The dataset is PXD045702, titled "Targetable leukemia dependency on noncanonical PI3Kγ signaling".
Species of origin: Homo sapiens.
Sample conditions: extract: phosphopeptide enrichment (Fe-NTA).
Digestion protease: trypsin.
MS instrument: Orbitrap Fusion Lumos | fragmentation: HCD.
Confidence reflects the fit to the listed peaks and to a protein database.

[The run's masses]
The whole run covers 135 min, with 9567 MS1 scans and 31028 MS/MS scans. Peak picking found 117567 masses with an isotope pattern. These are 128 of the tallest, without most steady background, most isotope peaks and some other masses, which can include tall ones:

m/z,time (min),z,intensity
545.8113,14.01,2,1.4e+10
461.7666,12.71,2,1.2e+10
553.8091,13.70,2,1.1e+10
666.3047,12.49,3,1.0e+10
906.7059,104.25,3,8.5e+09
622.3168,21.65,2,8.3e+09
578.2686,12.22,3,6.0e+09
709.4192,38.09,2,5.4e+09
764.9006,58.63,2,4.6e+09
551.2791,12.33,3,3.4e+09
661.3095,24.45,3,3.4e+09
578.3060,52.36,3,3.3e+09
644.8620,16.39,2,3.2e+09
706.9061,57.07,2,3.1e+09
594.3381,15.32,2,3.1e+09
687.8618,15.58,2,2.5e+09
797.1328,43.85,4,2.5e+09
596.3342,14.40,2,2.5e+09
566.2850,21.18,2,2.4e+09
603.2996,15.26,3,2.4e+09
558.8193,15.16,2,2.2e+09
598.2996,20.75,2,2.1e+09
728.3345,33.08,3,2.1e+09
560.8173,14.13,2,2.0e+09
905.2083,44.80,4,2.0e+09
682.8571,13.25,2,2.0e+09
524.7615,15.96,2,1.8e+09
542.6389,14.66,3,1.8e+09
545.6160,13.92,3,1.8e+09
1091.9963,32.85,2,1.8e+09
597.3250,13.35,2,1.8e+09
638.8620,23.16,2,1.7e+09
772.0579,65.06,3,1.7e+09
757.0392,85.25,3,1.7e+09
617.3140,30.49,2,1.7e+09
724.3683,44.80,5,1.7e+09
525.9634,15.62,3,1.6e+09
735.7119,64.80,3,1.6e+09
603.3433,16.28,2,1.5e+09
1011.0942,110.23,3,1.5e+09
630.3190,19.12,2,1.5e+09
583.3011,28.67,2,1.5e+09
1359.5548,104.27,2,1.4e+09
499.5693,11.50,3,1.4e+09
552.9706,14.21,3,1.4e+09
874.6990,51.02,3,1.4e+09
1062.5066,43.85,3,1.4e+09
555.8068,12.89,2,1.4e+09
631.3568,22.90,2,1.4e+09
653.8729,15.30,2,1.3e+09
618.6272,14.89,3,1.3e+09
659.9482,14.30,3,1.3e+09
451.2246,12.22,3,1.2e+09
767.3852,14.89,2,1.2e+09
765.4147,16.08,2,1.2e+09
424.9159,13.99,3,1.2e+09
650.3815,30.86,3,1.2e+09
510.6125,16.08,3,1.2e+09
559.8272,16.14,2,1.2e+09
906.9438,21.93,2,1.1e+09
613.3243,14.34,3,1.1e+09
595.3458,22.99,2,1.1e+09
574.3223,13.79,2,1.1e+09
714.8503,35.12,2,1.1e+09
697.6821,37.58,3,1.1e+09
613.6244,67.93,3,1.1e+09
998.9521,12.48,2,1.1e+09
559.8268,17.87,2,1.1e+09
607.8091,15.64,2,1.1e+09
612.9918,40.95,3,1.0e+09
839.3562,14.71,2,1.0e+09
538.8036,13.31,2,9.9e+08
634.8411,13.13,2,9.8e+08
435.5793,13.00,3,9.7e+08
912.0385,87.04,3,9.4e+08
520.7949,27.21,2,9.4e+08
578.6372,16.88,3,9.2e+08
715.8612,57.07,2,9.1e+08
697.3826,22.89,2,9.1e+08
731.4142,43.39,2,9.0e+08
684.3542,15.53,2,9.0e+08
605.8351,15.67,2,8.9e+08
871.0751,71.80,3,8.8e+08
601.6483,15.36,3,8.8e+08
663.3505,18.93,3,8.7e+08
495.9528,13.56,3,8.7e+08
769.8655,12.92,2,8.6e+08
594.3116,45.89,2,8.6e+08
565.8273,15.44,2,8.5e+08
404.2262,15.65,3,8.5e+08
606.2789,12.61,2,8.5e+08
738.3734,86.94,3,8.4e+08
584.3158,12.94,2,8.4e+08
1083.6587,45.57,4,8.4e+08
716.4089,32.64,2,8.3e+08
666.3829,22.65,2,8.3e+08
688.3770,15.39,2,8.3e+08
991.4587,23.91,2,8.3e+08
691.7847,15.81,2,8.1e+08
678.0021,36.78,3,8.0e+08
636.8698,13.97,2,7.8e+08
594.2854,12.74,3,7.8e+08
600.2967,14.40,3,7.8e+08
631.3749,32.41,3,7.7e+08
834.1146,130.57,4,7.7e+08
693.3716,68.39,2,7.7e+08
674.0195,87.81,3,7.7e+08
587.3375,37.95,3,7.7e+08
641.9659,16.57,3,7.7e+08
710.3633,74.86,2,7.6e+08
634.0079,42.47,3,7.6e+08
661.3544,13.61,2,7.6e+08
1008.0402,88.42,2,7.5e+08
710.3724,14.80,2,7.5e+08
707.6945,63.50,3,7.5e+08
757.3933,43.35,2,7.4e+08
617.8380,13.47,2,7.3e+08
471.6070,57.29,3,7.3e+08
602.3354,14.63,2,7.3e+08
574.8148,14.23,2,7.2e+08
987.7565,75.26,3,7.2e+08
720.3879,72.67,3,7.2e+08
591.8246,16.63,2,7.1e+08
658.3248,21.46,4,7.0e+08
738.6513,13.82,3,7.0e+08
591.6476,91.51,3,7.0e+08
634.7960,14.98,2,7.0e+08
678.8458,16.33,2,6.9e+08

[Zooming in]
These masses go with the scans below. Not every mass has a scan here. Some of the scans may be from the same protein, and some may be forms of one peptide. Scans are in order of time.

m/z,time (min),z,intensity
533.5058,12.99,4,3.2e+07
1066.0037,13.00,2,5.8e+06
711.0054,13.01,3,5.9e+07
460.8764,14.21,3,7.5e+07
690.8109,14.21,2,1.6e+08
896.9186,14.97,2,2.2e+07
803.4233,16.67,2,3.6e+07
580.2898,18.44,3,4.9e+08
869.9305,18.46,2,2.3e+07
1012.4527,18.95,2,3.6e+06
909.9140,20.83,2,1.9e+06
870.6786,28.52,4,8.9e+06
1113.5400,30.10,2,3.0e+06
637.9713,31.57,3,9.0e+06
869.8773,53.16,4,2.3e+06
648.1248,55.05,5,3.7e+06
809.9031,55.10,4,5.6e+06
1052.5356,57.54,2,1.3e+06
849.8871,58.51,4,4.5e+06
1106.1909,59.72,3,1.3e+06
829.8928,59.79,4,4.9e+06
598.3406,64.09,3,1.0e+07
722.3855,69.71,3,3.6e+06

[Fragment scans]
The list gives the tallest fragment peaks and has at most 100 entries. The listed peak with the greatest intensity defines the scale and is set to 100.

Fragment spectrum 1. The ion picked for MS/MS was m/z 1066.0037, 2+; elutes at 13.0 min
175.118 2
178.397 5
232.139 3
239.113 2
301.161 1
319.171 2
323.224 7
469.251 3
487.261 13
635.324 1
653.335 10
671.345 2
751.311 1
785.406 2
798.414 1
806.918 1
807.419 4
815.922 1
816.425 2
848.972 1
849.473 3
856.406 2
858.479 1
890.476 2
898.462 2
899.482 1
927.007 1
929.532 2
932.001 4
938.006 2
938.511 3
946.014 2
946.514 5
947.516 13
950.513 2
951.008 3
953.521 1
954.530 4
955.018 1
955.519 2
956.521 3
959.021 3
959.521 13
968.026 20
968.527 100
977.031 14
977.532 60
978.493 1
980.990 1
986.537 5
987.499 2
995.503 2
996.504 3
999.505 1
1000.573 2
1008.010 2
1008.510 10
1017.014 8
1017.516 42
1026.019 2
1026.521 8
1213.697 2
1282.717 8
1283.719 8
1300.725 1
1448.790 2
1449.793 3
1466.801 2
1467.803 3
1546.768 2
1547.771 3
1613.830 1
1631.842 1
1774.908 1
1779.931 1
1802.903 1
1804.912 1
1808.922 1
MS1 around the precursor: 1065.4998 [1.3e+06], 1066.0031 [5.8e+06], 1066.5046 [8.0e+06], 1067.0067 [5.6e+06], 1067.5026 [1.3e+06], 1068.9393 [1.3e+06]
Candidate sequences:
* (tmtpro)-THTTALAGRS(ph)PS(ph)PASGR - 0.90
Matched peaks:
  175.12 y1
  232.14 y2
  301.16 y3-H2O
  319.17 y3
  469.25 y5-H2O
  487.26 y5
  653.34 y7-H3PO4
  751.31 y7
  929.53 b6
  1000.57 b7
  1017.01 precursor-H3PO4^2+
  1213.70 b9
  1282.72 b10-H3PO4
  1283.72 b10-H3PO4 13C
  1546.77 b12-H3PO4
  1547.77 b12-H3PO4 13C

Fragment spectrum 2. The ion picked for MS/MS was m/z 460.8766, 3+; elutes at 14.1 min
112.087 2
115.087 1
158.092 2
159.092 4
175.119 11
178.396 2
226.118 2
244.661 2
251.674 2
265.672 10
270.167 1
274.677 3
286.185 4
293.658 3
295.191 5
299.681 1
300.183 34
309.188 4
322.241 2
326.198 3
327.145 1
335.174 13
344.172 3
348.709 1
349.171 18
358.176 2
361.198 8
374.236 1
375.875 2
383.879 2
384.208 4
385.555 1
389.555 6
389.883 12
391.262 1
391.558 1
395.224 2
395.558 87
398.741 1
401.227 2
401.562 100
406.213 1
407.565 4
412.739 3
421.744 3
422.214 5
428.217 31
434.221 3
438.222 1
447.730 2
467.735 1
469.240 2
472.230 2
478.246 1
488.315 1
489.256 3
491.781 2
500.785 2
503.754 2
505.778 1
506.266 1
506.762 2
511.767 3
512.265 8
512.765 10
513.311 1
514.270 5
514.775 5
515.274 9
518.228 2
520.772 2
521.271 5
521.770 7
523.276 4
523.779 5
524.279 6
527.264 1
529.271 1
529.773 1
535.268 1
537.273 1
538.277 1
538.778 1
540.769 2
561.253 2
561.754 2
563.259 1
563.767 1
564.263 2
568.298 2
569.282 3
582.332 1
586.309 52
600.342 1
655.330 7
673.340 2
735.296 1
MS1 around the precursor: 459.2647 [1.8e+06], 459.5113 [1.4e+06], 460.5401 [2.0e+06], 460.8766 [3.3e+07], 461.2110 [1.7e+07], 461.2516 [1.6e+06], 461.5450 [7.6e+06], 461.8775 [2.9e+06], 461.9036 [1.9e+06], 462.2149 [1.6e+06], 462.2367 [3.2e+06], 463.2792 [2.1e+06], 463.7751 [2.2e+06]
Candidate sequences:
* (tmtpro)-S(ph)RS(ph)PQWR - 0.99
Matched peaks:
  112.09 immonium R-NH3
  158.09 y1-NH3
  159.09 immonium W
  175.12 y1
  265.67 b2-H3PO4^2+
  293.66 y4^2+
  344.17 y2-NH3
  349.17 b3-H3PO4^2+
  361.20 y2
  428.22 precursor-H3PO4^3+
  472.23 y3-NH3
  489.26 y3
  568.30 y4-H2O
  569.28 y4-NH3
  586.31 y4
  655.33 y5-H3PO4
  735.30 y5-H2O

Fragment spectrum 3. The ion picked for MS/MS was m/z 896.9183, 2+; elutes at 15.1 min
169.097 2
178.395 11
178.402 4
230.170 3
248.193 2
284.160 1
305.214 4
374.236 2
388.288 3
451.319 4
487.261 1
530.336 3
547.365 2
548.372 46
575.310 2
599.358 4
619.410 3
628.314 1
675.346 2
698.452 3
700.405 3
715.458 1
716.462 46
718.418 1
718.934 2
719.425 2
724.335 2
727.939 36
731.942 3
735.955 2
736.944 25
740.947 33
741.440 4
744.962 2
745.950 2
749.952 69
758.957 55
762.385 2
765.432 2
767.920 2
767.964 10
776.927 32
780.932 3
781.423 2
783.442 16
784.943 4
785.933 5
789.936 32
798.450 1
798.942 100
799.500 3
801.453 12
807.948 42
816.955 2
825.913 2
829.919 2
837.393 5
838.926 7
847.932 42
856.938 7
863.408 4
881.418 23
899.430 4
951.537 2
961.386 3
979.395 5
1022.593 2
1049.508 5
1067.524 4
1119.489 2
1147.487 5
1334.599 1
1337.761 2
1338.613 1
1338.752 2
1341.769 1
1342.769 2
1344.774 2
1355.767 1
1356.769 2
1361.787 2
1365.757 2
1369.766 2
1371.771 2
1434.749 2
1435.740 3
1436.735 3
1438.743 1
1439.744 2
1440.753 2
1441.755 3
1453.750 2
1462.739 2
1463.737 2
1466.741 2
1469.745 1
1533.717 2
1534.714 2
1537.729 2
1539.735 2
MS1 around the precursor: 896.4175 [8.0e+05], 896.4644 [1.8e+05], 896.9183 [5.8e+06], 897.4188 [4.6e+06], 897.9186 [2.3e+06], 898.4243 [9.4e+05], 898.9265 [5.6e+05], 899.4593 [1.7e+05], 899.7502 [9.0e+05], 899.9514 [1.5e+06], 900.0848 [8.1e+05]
Candidate sequences:
* (tmtpro)-S(ph)RS(ph)TT(ph)PAPK(tmtpro) - 0.65
* (tmtpro)-S(ph)RST(ph)T(ph)PAPK(tmtpro) - 0.30
* (tmtpro)-S(ph)RS(ph)T(ph)TPAPK(tmtpro) - 0.05
The fragments leave the site open.
Matched peaks for the first candidate:
  305.21 whole tag
  451.32 y1
  530.34 b2-H3PO4
  548.37 y2
  619.41 y3
  628.31 b2
  698.45 y4-H2O
  716.46 y4
  799.50 y5-H3PO4
  847.93 precursor-H3PO4^2+
  979.40 b5-H3PO4
  1147.49 b7-H3PO4

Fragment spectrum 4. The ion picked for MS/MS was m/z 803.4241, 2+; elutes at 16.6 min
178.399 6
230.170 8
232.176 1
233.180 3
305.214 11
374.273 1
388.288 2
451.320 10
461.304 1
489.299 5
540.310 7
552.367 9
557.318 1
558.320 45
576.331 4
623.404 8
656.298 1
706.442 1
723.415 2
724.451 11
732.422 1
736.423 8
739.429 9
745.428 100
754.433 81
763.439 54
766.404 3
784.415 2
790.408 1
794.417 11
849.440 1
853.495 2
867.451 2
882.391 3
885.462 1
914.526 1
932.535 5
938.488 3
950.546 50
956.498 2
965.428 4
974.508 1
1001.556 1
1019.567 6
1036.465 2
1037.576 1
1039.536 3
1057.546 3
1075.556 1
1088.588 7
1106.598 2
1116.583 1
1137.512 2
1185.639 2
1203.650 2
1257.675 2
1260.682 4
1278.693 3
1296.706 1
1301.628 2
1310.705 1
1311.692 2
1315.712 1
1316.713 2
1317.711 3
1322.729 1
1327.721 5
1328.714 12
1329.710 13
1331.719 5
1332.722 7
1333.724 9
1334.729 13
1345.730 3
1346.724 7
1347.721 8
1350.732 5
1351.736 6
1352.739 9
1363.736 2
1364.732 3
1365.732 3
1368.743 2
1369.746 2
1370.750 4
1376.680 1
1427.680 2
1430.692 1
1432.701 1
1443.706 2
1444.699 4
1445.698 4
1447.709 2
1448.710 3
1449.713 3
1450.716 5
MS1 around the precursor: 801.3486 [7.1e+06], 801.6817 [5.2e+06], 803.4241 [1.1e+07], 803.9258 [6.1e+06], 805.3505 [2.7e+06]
Candidate sequences:
* (tmtpro)-PSS(ph)PETATK(tmtpro) - 0.98
Matched peaks:
  305.21 whole tag
  374.27 a1
  451.32 y1
  461.30 a2
  489.30 b2
  552.37 y2
  558.32 b3-H3PO4
  623.40 y3
  656.30 b3
  706.44 y4-H2O
  724.45 y4
  754.43 precursor-H3PO4^2+
  784.42 b5-H3PO4
  794.42 precursor-H2O^2+
  853.50 y5
  882.39 b5
  885.46 b6-H3PO4
  932.54 y6-H2O
  950.55 y6
  956.50 b7-H3PO4
  965.43 b6-H2O
  1019.57 y7-H3PO4
  1036.47 b7-H2O
  1057.55 b8-H3PO4
  1106.60 y8-H3PO4
  1137.51 b8-H2O

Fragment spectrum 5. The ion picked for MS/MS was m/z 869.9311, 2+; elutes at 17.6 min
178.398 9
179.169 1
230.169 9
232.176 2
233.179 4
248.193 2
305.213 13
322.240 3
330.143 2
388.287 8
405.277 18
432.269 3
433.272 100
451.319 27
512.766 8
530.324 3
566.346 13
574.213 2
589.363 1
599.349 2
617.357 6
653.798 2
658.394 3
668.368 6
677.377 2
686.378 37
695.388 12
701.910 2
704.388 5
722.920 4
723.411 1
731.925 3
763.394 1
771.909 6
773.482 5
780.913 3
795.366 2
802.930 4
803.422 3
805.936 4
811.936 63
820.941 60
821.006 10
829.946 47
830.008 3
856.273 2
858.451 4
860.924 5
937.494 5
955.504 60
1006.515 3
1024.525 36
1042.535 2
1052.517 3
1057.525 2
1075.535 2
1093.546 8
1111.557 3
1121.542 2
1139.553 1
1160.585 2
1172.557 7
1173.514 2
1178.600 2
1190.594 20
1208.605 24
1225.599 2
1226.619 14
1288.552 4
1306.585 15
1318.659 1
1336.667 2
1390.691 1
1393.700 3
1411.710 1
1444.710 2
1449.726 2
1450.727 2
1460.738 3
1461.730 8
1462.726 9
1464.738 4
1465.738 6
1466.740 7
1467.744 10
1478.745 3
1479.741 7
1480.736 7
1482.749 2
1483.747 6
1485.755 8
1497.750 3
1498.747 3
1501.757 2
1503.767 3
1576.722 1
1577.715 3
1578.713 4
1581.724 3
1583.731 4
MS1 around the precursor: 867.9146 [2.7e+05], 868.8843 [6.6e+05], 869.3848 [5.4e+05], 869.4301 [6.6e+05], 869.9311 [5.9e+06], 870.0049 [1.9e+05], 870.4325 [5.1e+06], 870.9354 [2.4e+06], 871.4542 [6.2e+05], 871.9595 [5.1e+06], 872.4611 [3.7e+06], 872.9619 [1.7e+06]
Candidate sequences:
* (tmtpro)-QPSS(ph)PYEDK(tmtpro) - 0.99
Matched peaks:
  305.21 whole tag
  405.28 a1
  433.27 b1
  451.32 y1
  512.77 y6-H3PO4^2+
  530.32 b2
  566.35 y2
  589.36 a3
  599.35 b3-H2O
  617.36 b3
  653.80 y8^2+
  677.38 y3-H2O
  686.38 b4-H3PO4
  695.39 y3
  820.94 precursor-H3PO4^2+
  858.45 y4
  860.92 precursor-H2O^2+
  937.49 y5-H2O
  955.50 y5
  1024.53 y6-H3PO4
  1075.54 b7-H3PO4
  1111.56 y7-H3PO4
  1173.51 b7
  1208.61 y8-H3PO4
  1306.59 y8

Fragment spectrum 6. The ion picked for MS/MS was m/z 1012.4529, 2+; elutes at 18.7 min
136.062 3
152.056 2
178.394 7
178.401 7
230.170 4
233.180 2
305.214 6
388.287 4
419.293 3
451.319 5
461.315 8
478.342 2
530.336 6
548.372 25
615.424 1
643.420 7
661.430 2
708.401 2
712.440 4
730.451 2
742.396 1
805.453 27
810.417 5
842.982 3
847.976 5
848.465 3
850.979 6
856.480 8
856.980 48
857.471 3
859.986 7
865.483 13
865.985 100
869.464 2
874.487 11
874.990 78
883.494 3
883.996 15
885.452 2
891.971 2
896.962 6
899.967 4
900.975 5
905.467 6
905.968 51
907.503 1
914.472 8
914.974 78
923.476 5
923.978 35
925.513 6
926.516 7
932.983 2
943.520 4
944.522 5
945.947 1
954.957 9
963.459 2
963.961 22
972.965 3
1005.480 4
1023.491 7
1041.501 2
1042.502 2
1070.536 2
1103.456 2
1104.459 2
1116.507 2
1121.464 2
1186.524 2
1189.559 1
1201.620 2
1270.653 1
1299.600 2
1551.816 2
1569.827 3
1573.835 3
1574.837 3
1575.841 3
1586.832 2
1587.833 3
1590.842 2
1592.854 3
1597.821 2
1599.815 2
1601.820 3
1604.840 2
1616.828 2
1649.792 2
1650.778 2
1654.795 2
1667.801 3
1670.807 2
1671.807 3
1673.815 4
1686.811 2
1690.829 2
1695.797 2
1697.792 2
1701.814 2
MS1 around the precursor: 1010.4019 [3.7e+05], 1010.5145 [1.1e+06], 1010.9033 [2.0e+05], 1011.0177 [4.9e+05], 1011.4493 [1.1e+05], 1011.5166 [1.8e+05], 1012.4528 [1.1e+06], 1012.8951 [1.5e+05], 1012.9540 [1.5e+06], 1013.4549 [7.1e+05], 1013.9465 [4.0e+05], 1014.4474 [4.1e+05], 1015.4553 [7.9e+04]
Candidate sequences:
* (tmtpro)-RS(ph)LSGS(ph)S(ph)PC(cam)PK(tmtpro) - 0.45
* (tmtpro)-RSLS(ph)GS(ph)S(ph)PC(cam)PK(tmtpro) - 0.40
* (tmtpro)-RS(ph)LS(ph)GSS(ph)PC(cam)PK(tmtpro) - 0.05
The fragments leave the site open.
Matched peaks for the first candidate:
  305.21 whole tag
  451.32 y1
  461.32 b1
  530.34 b2-H3PO4
  548.37 y2
  643.42 b3-H3PO4
  708.40 y3
  730.45 b4-H3PO4
  805.45 y4
  810.42 b4-H2O
  885.45 b5
  963.46 precursor-H3PO4^2+
  1121.46 b7-H3PO4

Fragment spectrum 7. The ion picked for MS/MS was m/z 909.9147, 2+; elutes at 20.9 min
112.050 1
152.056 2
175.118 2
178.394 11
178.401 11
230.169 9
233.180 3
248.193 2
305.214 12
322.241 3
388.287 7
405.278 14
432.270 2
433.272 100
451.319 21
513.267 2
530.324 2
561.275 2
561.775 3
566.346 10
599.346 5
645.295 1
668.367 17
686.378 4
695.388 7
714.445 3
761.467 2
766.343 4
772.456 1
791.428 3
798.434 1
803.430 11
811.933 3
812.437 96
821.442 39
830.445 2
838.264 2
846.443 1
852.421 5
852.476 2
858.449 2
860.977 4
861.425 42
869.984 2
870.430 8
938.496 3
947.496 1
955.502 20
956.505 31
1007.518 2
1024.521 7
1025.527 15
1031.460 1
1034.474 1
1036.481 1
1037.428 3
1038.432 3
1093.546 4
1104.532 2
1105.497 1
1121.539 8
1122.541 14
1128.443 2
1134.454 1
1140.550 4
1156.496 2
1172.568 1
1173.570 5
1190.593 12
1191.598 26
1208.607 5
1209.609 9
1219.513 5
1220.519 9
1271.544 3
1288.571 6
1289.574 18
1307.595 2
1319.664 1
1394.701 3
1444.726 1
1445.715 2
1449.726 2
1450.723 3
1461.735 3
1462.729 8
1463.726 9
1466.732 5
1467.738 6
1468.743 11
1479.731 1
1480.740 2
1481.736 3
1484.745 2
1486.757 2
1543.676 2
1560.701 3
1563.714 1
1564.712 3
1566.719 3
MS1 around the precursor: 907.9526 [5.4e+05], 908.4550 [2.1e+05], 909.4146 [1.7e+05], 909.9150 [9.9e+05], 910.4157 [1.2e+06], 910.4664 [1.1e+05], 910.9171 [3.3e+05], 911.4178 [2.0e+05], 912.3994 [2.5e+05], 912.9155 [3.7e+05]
Against scan 5, this peptide measures about 79.97 Da heavier. Shared peaks include that scan's b1, b2, y1, y2, y3, y4 and y5.
Candidate sequences:
* (tmtpro)-QPS(ph)S(ph)PYEDK(tmtpro) - 0.99
Matched peaks:
  305.21 whole tag
  405.28 a1
  433.27 b1
  451.32 y1
  530.32 b2
  566.35 y2
  599.35 b3-H3PO4
  695.39 y3
  766.34 b4-H3PO4
  858.45 y4
  955.50 y5
  1024.52 y6-H3PO4
  1288.57 y8-H3PO4

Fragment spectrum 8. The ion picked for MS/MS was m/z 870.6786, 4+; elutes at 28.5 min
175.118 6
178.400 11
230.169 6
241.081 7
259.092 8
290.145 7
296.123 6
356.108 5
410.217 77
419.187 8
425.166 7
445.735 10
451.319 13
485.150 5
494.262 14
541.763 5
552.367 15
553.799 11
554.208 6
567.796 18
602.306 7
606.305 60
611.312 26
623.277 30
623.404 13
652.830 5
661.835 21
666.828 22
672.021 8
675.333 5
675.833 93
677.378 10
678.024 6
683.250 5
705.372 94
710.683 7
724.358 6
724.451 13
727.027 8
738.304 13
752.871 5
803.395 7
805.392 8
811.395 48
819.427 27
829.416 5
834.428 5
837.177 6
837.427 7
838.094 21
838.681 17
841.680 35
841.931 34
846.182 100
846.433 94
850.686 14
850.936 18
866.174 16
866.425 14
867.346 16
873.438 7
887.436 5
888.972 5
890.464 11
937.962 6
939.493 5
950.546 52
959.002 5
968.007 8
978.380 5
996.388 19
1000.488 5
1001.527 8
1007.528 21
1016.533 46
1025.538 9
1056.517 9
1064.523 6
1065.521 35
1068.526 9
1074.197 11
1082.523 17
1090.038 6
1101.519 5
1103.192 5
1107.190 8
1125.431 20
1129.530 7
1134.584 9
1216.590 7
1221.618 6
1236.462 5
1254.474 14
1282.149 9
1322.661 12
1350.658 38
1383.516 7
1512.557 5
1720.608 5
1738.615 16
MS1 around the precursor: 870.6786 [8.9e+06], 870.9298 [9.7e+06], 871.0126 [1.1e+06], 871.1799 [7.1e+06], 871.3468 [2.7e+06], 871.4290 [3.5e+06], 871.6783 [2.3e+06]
Compared with scan 4, this peptide measures about 1873.85 Da heavier. The peaks in common include scan 4's y1, y2, y3, y4 and y6.
Candidate sequences:
* (tmtpro)-RGEGDAPFSEPGTTSTQRPSS(ph)PETATK(tmtpro) - 0.75
* (tmtpro)-RGEGDAPFSEPGTTSTQRPS(ph)SPETATK(tmtpro) - 0.20
The fragments leave the site open.
Matched peaks for the first candidate:
  410.22 b5^2+
  445.74 b6^2+
  451.32 y1
  494.26 b7^2+
  552.37 y2
  553.80 y8-H3PO4^2+
  567.80 b8^2+
  602.31 b9-H2O^2+
  611.31 b9^2+
  623.40 y3
  666.83 b10-H2O^2+
  675.83 b10^2+
  710.68 y17^3+
  724.36 b11^2+
  724.45 y4
  727.03 b18^3+
  752.87 b12^2+
  803.40 b13^2+
  819.43 b5
  846.18 precursor-H3PO4^4+
  846.43 precursor-H3PO4^4+ 13C
  866.17 precursor-H2O^4+
  866.43 precursor-NH3^4+
  873.44 b6-NH3
  887.44 y13^2+
  888.97 y14-H3PO4^2+
  890.46 b6
  937.96 y14^2+
  939.49 y15-H3PO4^2+
  950.55 y6
  968.01 y16-H3PO4^2+
  1016.53 y17-H3PO4^2+
  1056.52 y17-H2O^2+
  1065.52 y17^2+
  1090.04 b18^2+
  1134.58 b8
  1216.59 b21-H3PO4^2+
  1221.62 b9
  1282.15 y22-H3PO4^2+
  1322.66 a10
  1350.66 b10

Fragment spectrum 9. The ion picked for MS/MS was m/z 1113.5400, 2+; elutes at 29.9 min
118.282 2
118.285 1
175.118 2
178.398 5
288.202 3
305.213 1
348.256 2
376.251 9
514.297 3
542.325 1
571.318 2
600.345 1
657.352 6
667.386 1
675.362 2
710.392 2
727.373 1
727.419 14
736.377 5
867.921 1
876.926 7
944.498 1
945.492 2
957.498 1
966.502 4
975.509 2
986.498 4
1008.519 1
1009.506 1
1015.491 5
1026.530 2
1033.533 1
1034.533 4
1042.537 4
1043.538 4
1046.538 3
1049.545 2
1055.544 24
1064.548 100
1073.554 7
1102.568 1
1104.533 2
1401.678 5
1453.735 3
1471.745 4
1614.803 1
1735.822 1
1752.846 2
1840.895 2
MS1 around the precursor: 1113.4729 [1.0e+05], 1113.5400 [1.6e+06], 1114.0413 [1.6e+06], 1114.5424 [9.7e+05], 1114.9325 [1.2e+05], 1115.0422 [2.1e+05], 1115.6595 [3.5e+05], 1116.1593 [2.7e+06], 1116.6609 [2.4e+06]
Candidate sequences:
* (tmtpro)-APSDSSLGT(ph)PSDGRPELR - 0.30
* (tmtpro)-APSDS(ph)SLGTPSDGRPELR - 0.20
* (tmtpro)-APS(ph)DSSLGTPSDGRPELR - 0.20
* (tmtpro)-APSDSS(ph)LGTPSDGRPELR - 0.15
The fragments leave the site open.
Matched peaks for the first candidate:
  175.12 y1
  288.20 y2
  305.21 whole tag
  348.26 a1
  376.25 b1
  514.30 y4
  542.33 b3-H2O
  657.35 b4-H2O
  675.36 b4
  710.39 y6-NH3
  727.37 y14-H3PO4^2+
  727.42 y6
  876.93 y17-H3PO4^2+
  944.50 b7-H2O
  1008.52 y9-H2O
  1009.51 y9-NH3
  1026.53 y9
  1064.55 precursor-H3PO4^2+
  1102.57 b9-H3PO4
  1104.53 precursor-H2O^2+
  1401.68 b12-H3PO4
  1453.74 y14-H3PO4
  1614.80 b14-H3PO4
  1752.85 y17-H3PO4
  1840.90 b16-H3PO4

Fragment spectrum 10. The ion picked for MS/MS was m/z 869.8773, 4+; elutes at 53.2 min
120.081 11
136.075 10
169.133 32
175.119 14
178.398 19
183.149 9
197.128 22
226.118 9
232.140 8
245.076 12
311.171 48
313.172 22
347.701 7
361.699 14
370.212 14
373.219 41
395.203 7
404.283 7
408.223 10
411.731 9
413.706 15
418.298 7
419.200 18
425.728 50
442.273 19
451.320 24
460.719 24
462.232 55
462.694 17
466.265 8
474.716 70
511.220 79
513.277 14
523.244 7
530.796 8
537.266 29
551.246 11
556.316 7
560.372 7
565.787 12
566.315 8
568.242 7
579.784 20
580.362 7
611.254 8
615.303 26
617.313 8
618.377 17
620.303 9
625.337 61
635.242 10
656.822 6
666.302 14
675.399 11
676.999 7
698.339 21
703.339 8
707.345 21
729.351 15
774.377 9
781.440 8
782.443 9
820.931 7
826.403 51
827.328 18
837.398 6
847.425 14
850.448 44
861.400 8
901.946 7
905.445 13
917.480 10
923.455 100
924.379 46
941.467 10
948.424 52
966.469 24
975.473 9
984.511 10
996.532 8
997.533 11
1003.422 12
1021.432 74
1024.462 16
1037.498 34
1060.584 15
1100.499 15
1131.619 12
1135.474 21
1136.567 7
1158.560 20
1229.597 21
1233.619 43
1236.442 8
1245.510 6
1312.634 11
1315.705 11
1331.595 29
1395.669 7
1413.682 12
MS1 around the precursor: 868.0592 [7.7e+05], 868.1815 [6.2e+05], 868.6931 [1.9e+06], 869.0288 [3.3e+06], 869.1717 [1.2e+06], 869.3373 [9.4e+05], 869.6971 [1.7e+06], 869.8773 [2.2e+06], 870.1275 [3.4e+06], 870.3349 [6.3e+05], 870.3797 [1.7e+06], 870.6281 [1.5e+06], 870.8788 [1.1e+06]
Candidate sequences:
* (tmtpro)-HGGS(ph)PQPLAT(ph)TPLS(ph)QEPVNPPSEAS(ph)PTR - 0.60
* (tmtpro)-HGGS(ph)PQPLATT(ph)PLS(ph)QEPVNPPSEAS(ph)PTR - 0.35
The fragments leave the site open.
Matched peaks for the first candidate:
  169.13 internal PV-CO
  175.12 y1
  197.13 internal PV
  226.12 internal PQ
  311.17 internal PVN
  313.17 b4-H3PO4^2+
  361.70 b5-H3PO4^2+
  373.22 y3
  408.22 internal PVNP
  413.71 y8-H3PO4^2+
  425.73 b6-H3PO4^2+
  442.27 b1
  462.23 y9-H3PO4^2+
  462.69 y8^2+
  474.72 b6^2+
  511.22 y9^2+
  513.28 y5-H3PO4
  523.24 b7^2+
  530.80 b8-H3PO4^2+
  556.32 b3
  566.32 b9-H3PO4^2+
  568.24 y10^2+
  579.78 b8^2+
  611.25 y5
  615.30 b9^2+
  617.31 y12-H3PO4^2+
  625.34 b4-H3PO4
  635.24 internal PLS(ph)QE
  656.82 b10-H3PO4^2+
  666.30 y12^2+
  707.35 b11-H3PO4^2+
  729.35 y7-H3PO4
  826.40 y8-H3PO4
  827.33 y7
  850.45 b6-H3PO4
  861.40 b13^2+
  923.46 y9-H3PO4
  924.38 y8
  948.42 b6
  1003.42 y9-H2O
  1021.43 y9
  1024.46 b16-H3PO4^2+
  1037.50 y10-H3PO4
  1060.58 b8-H3PO4
  1131.62 b9-H3PO4
  1135.47 y10
  1136.57 y11-H3PO4
  1158.56 b8
  1229.60 b9
  1233.62 y12-H3PO4
  1312.63 b10-H3PO4
  1331.60 y12
  1413.68 b11-H3PO4

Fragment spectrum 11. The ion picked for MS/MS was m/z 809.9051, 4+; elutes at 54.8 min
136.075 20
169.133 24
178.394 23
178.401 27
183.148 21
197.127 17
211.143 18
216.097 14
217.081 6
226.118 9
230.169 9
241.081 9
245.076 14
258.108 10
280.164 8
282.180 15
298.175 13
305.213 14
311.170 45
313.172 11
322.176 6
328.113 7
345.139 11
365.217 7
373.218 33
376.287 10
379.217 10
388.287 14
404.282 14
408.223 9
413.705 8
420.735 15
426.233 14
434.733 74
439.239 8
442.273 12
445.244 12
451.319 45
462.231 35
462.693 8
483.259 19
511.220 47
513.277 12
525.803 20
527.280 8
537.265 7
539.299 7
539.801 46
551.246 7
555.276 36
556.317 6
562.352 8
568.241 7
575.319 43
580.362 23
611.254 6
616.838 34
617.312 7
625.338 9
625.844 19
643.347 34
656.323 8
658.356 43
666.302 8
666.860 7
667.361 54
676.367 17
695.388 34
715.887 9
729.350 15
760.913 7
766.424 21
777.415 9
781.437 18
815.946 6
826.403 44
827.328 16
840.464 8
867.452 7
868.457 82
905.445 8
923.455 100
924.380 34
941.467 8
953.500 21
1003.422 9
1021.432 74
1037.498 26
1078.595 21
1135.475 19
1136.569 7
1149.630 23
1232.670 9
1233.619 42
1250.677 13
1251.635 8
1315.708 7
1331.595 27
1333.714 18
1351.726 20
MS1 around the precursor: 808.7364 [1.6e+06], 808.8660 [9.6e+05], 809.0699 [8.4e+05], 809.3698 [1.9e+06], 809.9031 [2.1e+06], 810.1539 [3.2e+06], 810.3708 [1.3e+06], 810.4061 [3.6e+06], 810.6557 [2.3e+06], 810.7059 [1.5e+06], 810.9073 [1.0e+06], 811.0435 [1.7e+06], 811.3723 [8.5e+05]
Candidate sequences:
* (tmtpro)-HGGSPQPLATTPLSQEPVNPPSEAS(ph)PTR - 0.98
Matched peaks:
  169.13 internal PV-CO
  183.15 internal PL-CO
  197.13 internal PV
  211.14 internal PL
  216.10 internal SQ
  217.08 internal SE
  226.12 internal PQ
  258.11 internal QE
  280.16 internal PLS-H2O
  282.18 internal PLA
  298.18 internal PLS
  305.21 whole tag
  311.17 internal PVN
  313.17 b4-H2O^2+
  322.18 b4^2+
  345.14 internal SQE
  373.22 y3
  408.22 internal PVNP
  413.71 y8-H3PO4^2+
  426.23 internal PLSQ
  434.73 b6^2+
  442.27 b1
  462.23 y9-H3PO4^2+
  462.69 y8^2+
  483.26 b7^2+
  511.22 y9^2+
  513.28 y5-H3PO4
  539.80 b8^2+
  555.28 internal PLSQE
  556.32 b3
  568.24 y10^2+
  575.32 b9^2+
  611.25 y5
  616.84 b10-H2O^2+
  617.31 y12-H3PO4^2+
  625.34 b4-H2O
  625.84 b10^2+
  643.35 b4
  666.30 y12^2+
  667.36 b11-H2O^2+
  676.37 b11^2+
  715.89 b12-H2O^2+
  729.35 y7-H3PO4
  781.44 b13^2+
  815.95 b14-H2O^2+
  826.40 y8-H3PO4
  827.33 y7
  840.46 a6
  868.46 b6
  923.46 y9-H3PO4
  924.38 y8
  953.50 b16^2+
  1003.42 y9-H2O
  1021.43 y9
  1037.50 y10-H3PO4
  1078.60 b8
  1135.48 y10
  1136.57 y11-H3PO4
  1149.63 b9
  1232.67 b10-H2O
  1233.62 y12-H3PO4
  1250.68 b10
  1331.60 y12
  1333.71 b11-H2O
  1351.73 b11

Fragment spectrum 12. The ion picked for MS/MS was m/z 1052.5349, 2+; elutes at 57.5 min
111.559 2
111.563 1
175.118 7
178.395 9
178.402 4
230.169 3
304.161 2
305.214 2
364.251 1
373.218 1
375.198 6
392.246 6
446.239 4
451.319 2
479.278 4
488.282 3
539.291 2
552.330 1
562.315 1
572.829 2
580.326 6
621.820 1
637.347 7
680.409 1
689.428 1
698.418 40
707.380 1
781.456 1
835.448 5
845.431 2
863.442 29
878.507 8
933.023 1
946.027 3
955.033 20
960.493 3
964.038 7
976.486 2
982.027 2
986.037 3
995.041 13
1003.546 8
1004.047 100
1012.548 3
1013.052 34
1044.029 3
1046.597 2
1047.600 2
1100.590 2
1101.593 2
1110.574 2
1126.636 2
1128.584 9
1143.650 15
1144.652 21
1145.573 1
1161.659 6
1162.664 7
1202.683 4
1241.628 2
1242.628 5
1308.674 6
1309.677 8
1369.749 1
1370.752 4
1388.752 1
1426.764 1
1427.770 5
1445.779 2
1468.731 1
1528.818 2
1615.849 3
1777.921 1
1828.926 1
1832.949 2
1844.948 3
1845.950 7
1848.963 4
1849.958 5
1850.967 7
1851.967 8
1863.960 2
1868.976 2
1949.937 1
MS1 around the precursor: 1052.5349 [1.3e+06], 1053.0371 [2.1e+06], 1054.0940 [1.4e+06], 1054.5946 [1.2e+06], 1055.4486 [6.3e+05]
Candidate sequences:
* (tmtpro)-SSTGPEPPAPT(ph)PLLAER - 0.99
Matched peaks:
  175.12 y1
  304.16 y2
  305.21 whole tag
  364.25 a1
  375.20 y3
  392.25 b1
  479.28 b2
  488.28 y4
  552.33 a3
  562.32 b3-H2O
  580.33 b3
  637.35 b4
  680.41 y6-H2O
  698.42 y6
  781.46 y7-H3PO4
  835.45 a6
  845.43 b6-H2O
  863.44 b6
  878.51 y8-H3PO4
  960.49 b7
  976.49 y8
  1003.55 precursor-H3PO4^2+
  1044.03 precursor-NH3^2+
  1046.60 y10-H3PO4
  1100.59 a9
  1101.59 a9 13C
  1110.57 b9-H2O
  1128.58 b9
  1143.65 y11-H3PO4
  1241.63 y11
  1308.67 b11-H3PO4
  1309.68 b11-H3PO4 13C
  1369.75 y13-H3PO4
  1426.76 y14-H3PO4

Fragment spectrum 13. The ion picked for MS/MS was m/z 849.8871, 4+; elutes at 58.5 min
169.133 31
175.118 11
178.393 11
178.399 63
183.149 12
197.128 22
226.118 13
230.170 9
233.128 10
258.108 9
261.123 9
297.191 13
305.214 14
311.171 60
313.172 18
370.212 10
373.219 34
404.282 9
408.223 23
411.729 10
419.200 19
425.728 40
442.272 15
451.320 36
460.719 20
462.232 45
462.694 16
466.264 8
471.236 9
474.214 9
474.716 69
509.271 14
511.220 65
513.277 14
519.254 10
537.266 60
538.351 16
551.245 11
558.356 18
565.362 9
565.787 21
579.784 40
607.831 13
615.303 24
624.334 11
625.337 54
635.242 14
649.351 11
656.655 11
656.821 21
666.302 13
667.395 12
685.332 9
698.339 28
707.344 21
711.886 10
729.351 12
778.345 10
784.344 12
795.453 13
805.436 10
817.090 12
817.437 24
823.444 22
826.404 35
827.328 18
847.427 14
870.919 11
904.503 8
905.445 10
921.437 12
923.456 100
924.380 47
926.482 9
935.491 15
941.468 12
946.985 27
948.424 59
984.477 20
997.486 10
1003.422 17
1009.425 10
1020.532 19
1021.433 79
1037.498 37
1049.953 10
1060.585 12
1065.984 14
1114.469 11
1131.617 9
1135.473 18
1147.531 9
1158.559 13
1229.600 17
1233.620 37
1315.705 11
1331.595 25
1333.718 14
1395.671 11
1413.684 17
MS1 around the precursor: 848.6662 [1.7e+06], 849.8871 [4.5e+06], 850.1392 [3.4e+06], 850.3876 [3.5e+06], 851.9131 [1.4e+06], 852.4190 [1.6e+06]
Compared with scan 11, this peptide measures about 159.93 Da heavier. Recurring here: that scan's y7, y8, y8^2+, y9, y9^2+, y10, y12 and y12^2+.
Candidate sequences:
* (tmtpro)-HGGS(ph)PQPLAT(ph)TPLSQEPVNPPSEAS(ph)PTR - 0.55
* (tmtpro)-HGGS(ph)PQPLATT(ph)PLSQEPVNPPSEAS(ph)PTR - 0.30
* (tmtpro)-HGGS(ph)PQPLATTPLS(ph)QEPVNPPSEAS(ph)PTR - 0.10
The fragments leave the site open.
Matched peaks for the first candidate:
  169.13 internal PV-CO
  175.12 y1
  197.13 internal PV
  226.12 internal PQ
  258.11 internal QE
  305.21 whole tag
  311.17 internal PVN
  313.17 b4-H3PO4^2+
  373.22 y3
  408.22 internal PVNP
  425.73 b6-H3PO4^2+
  442.27 b1
  462.23 y9-H3PO4^2+
  462.69 y8^2+
  474.72 b6^2+
  511.22 y9^2+
  513.28 y5-H3PO4
  519.25 y10-H3PO4^2+
  579.78 b8^2+
  615.30 b9^2+
  625.34 b4-H3PO4
  656.82 b10-H3PO4^2+
  666.30 y12^2+
  707.34 b11-H3PO4^2+
  729.35 y7-H3PO4
  826.40 y8-H3PO4
  827.33 y7
  923.46 y9-H3PO4
  924.38 y8
  948.42 b6
  984.48 b16-H3PO4^2+
  1003.42 y9-H2O
  1021.43 y9
  1037.50 y10-H3PO4
  1060.59 b8-H3PO4
  1131.62 b9-H3PO4
  1135.47 y10
  1158.56 b8
  1229.60 b9
  1233.62 y12-H3PO4
  1331.60 y12
  1413.68 b11-H3PO4

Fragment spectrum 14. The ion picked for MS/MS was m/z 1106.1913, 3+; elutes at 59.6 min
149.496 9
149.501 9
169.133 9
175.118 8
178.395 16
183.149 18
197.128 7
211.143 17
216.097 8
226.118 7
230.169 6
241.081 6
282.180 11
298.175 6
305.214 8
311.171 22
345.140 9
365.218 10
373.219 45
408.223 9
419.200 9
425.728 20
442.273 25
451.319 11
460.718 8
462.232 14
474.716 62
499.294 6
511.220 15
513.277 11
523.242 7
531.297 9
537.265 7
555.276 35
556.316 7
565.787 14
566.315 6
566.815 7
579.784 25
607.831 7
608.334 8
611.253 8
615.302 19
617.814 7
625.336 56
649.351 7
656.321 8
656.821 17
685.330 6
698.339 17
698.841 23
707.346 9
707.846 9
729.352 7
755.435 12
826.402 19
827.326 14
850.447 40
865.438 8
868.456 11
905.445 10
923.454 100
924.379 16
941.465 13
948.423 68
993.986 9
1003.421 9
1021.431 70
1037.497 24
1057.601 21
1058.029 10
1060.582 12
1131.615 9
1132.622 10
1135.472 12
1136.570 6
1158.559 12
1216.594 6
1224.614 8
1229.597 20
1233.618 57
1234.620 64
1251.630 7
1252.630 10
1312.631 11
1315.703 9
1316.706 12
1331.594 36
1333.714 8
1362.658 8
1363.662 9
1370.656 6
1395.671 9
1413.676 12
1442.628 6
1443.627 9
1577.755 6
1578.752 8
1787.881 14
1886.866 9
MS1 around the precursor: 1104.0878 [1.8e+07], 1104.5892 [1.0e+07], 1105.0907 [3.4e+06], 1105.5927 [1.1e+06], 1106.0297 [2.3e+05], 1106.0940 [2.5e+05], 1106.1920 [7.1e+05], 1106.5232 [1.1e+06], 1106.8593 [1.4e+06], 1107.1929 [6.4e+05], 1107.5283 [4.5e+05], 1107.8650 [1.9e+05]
Compared with scan 11, this peptide measures about 79.96 Da heavier. Shared peaks include that scan's y3, y5, y7, y8, y9, y9^2+, y10 and y12. Moved by the same mass, divided by the ion's charge: that scan's b6 to 948.42, b6^2+ to 474.72, b7^2+ to 523.24, b8 to 1158.56, b8^2+ to 579.78.
Candidate sequences:
* (tmtpro)-HGGS(ph)PQPLATTPLSQEPVNPPSEAS(ph)PTR - 0.98
Matched peaks:
  169.13 internal PV-CO
  175.12 y1
  183.15 internal PL-CO
  197.13 internal PV
  211.14 internal PL
  216.10 internal SQ
  226.12 internal PQ
  282.18 internal PLA
  298.18 internal PLS
  305.21 whole tag
  311.17 internal PVN
  345.14 internal SQE
  373.22 y3
  408.22 internal PVNP
  425.73 b6-H3PO4^2+
  442.27 b1
  462.23 y9-H3PO4^2+
  474.72 b6^2+
  499.29 b2
  511.22 y9^2+
  513.28 y5-H3PO4
  523.24 b7^2+
  555.28 internal PLSQE
  556.32 b3
  566.32 b9-H3PO4^2+
  566.82 b9-H3PO4^2+ 13C
  579.78 b8^2+
  608.33 internal PQPLAT
  611.25 y5
  615.30 b9^2+
  625.34 b4-H3PO4
  656.82 b10-H2O^2+
  707.35 b11-H2O^2+
  707.85 b11-H2O^2+ 13C
  729.35 y7-H3PO4
  826.40 y8-H3PO4
  827.33 y7
  850.45 b6-H3PO4
  923.45 y9-H3PO4
  924.38 y8
  948.42 b6
  1003.42 y9-H2O
  1021.43 y9
  1037.50 y10-H3PO4
  1060.58 b8-H3PO4
  1131.62 b9-H3PO4
  1132.62 b9-H3PO4 13C
  1135.47 y10
  1136.57 y11-H3PO4
  1158.56 b8
  1229.60 b9
  1233.62 y12-H3PO4
  1234.62 y12-H3PO4 13C
  1312.63 b10-H2O
  1331.59 y12
  1333.71 b11-H3PO4
  1362.66 y13-H3PO4
  1363.66 y13-H3PO4 13C
  1413.68 b11-H2O
  1442.63 y13-H2O
  1443.63 y13-H2O 13C
  1577.76 y15-H3PO4
  1578.75 y15-H3PO4 13C
  1787.88 y17-H3PO4

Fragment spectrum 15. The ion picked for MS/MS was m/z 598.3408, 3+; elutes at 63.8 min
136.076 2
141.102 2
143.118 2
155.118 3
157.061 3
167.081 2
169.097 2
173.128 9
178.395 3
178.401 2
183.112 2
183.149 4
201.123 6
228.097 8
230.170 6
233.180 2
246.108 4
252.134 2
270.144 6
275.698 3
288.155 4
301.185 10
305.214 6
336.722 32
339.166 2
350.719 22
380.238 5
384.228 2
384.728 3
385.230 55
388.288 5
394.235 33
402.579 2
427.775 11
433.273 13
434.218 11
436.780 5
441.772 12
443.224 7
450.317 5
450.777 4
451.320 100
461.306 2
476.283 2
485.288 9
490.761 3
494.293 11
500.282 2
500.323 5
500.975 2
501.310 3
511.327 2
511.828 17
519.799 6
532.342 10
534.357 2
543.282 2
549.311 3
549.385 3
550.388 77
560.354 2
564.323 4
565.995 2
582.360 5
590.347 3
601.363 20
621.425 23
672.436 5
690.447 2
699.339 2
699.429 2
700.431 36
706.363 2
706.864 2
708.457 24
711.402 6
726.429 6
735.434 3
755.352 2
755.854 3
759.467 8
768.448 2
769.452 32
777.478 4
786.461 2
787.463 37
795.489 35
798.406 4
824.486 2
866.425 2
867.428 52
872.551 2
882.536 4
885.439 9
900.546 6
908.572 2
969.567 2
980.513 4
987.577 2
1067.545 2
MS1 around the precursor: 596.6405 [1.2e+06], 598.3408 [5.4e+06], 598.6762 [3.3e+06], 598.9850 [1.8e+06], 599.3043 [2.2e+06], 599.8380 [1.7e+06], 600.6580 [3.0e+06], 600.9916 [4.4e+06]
Candidate sequences:
* (tmtpro)-QVS(ph)VSISSAVK(tmtpro) - 0.99
Matched peaks:
  173.13 internal SI-CO
  183.11 internal SI-H2O
  201.12 internal SI
  228.10 internal SSA-H2O
  246.11 internal SSA
  270.14 internal SIS-H2O
  275.70 y2^2+
  288.16 internal SIS
  305.21 whole tag
  433.27 b1
  451.32 y1
  532.34 b2
  550.39 y2
  601.36 b3-H3PO4
  621.43 y3
  690.45 y4-H2O
  699.34 b3
  700.43 b4-H3PO4
  708.46 y4
  777.48 y5-H2O
  787.46 b5-H3PO4
  795.49 y5
  798.41 b4
  867.43 b5-H2O
  885.44 b5
  900.55 b6-H3PO4
  908.57 y6
  980.51 b6-H2O
  987.58 b7-H3PO4
  1067.55 b7-H2O

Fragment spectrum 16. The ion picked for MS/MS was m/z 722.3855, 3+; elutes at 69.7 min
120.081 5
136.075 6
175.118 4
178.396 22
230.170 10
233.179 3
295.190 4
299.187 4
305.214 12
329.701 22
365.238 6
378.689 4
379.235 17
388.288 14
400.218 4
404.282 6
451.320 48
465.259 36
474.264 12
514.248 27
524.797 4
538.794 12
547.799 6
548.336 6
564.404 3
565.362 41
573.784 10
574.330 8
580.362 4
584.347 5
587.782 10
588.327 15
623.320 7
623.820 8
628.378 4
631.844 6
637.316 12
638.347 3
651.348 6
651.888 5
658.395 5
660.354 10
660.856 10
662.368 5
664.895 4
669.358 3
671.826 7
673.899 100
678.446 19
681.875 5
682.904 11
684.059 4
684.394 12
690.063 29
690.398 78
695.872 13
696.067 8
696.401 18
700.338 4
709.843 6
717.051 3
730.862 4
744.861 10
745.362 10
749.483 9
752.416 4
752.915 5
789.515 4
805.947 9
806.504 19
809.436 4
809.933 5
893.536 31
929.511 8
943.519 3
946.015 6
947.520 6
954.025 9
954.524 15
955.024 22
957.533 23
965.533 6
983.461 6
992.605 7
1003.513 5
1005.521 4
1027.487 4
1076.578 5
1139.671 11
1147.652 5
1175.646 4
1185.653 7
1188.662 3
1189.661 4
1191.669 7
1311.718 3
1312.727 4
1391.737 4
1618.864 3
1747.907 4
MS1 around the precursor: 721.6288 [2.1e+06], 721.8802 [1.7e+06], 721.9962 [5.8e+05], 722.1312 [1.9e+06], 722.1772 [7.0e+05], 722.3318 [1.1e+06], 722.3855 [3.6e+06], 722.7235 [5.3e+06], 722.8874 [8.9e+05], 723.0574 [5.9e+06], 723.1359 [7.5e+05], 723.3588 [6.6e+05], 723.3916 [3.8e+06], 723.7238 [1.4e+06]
Candidate sequences: unassigned

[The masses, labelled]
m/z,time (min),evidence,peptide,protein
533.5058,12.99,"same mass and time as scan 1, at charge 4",(tmtpro)-THTTALAGRS(ph)PS(ph)PASGR,SRRM2
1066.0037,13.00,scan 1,(tmtpro)-THTTALAGRS(ph)PS(ph)PASGR,SRRM2
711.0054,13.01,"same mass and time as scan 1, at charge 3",(tmtpro)-THTTALAGRS(ph)PS(ph)PASGR,SRRM2
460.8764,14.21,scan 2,(tmtpro)-S(ph)RS(ph)PQWR,SRRM2
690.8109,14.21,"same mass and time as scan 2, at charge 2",(tmtpro)-S(ph)RS(ph)PQWR,SRRM2
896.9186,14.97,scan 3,(tmtpro)-S(ph)RS(ph)TT(ph)PAPK(tmtpro) (site uncertain),SRRM2
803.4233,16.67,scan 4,(tmtpro)-PSS(ph)PETATK(tmtpro),SRRM2
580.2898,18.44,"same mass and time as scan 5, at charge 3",(tmtpro)-QPSS(ph)PYEDK(tmtpro),SRRM2
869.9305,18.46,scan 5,(tmtpro)-QPSS(ph)PYEDK(tmtpro),SRRM2
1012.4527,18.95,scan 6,(tmtpro)-RS(ph)LSGS(ph)S(ph)PC(cam)PK(tmtpro) (site uncertain),SRRM2
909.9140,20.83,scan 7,(tmtpro)-QPS(ph)S(ph)PYEDK(tmtpro),SRRM2
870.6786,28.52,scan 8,(tmtpro)-RGEGDAPFSEPGTTSTQRPSS(ph)PETATK(tmtpro) (site uncertain),SRRM2
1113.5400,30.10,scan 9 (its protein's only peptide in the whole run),(tmtpro)-APSDSSLGT(ph)PSDGRPELR (site uncertain),TRIP10 (rests on one peptide)
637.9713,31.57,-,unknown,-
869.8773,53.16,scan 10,(tmtpro)-HGGS(ph)PQPLAT(ph)TPLS(ph)QEPVNPPSEAS(ph)PTR (site uncertain),SRRM2
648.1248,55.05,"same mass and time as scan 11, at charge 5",(tmtpro)-HGGSPQPLATTPLSQEPVNPPSEAS(ph)PTR,SRRM2
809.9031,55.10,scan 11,(tmtpro)-HGGSPQPLATTPLSQEPVNPPSEAS(ph)PTR,SRRM2
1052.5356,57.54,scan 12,(tmtpro)-SSTGPEPPAPT(ph)PLLAER,SRRM2
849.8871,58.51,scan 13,(tmtpro)-HGGS(ph)PQPLAT(ph)TPLSQEPVNPPSEAS(ph)PTR (site uncertain),SRRM2
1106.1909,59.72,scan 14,(tmtpro)-HGGS(ph)PQPLATTPLSQEPVNPPSEAS(ph)PTR,SRRM2
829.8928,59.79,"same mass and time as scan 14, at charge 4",(tmtpro)-HGGS(ph)PQPLATTPLSQEPVNPPSEAS(ph)PTR,SRRM2
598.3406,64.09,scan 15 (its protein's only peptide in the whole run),(tmtpro)-QVS(ph)VSISSAVK(tmtpro),GPR183 (rests on one peptide)
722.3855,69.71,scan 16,unknown,-

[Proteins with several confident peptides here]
- Scans 1, 2, 3, 4, 5, 6, 7, 8, 10, 11, 12, 13 and 14: 9 peptides of Serine/arginine repetitive matrix protein 2 (SRRM2, Q9UQ35). These scans cover residues 248-256, 286-338, 357-401, 508-514 and 777-787 of its 2752 residues.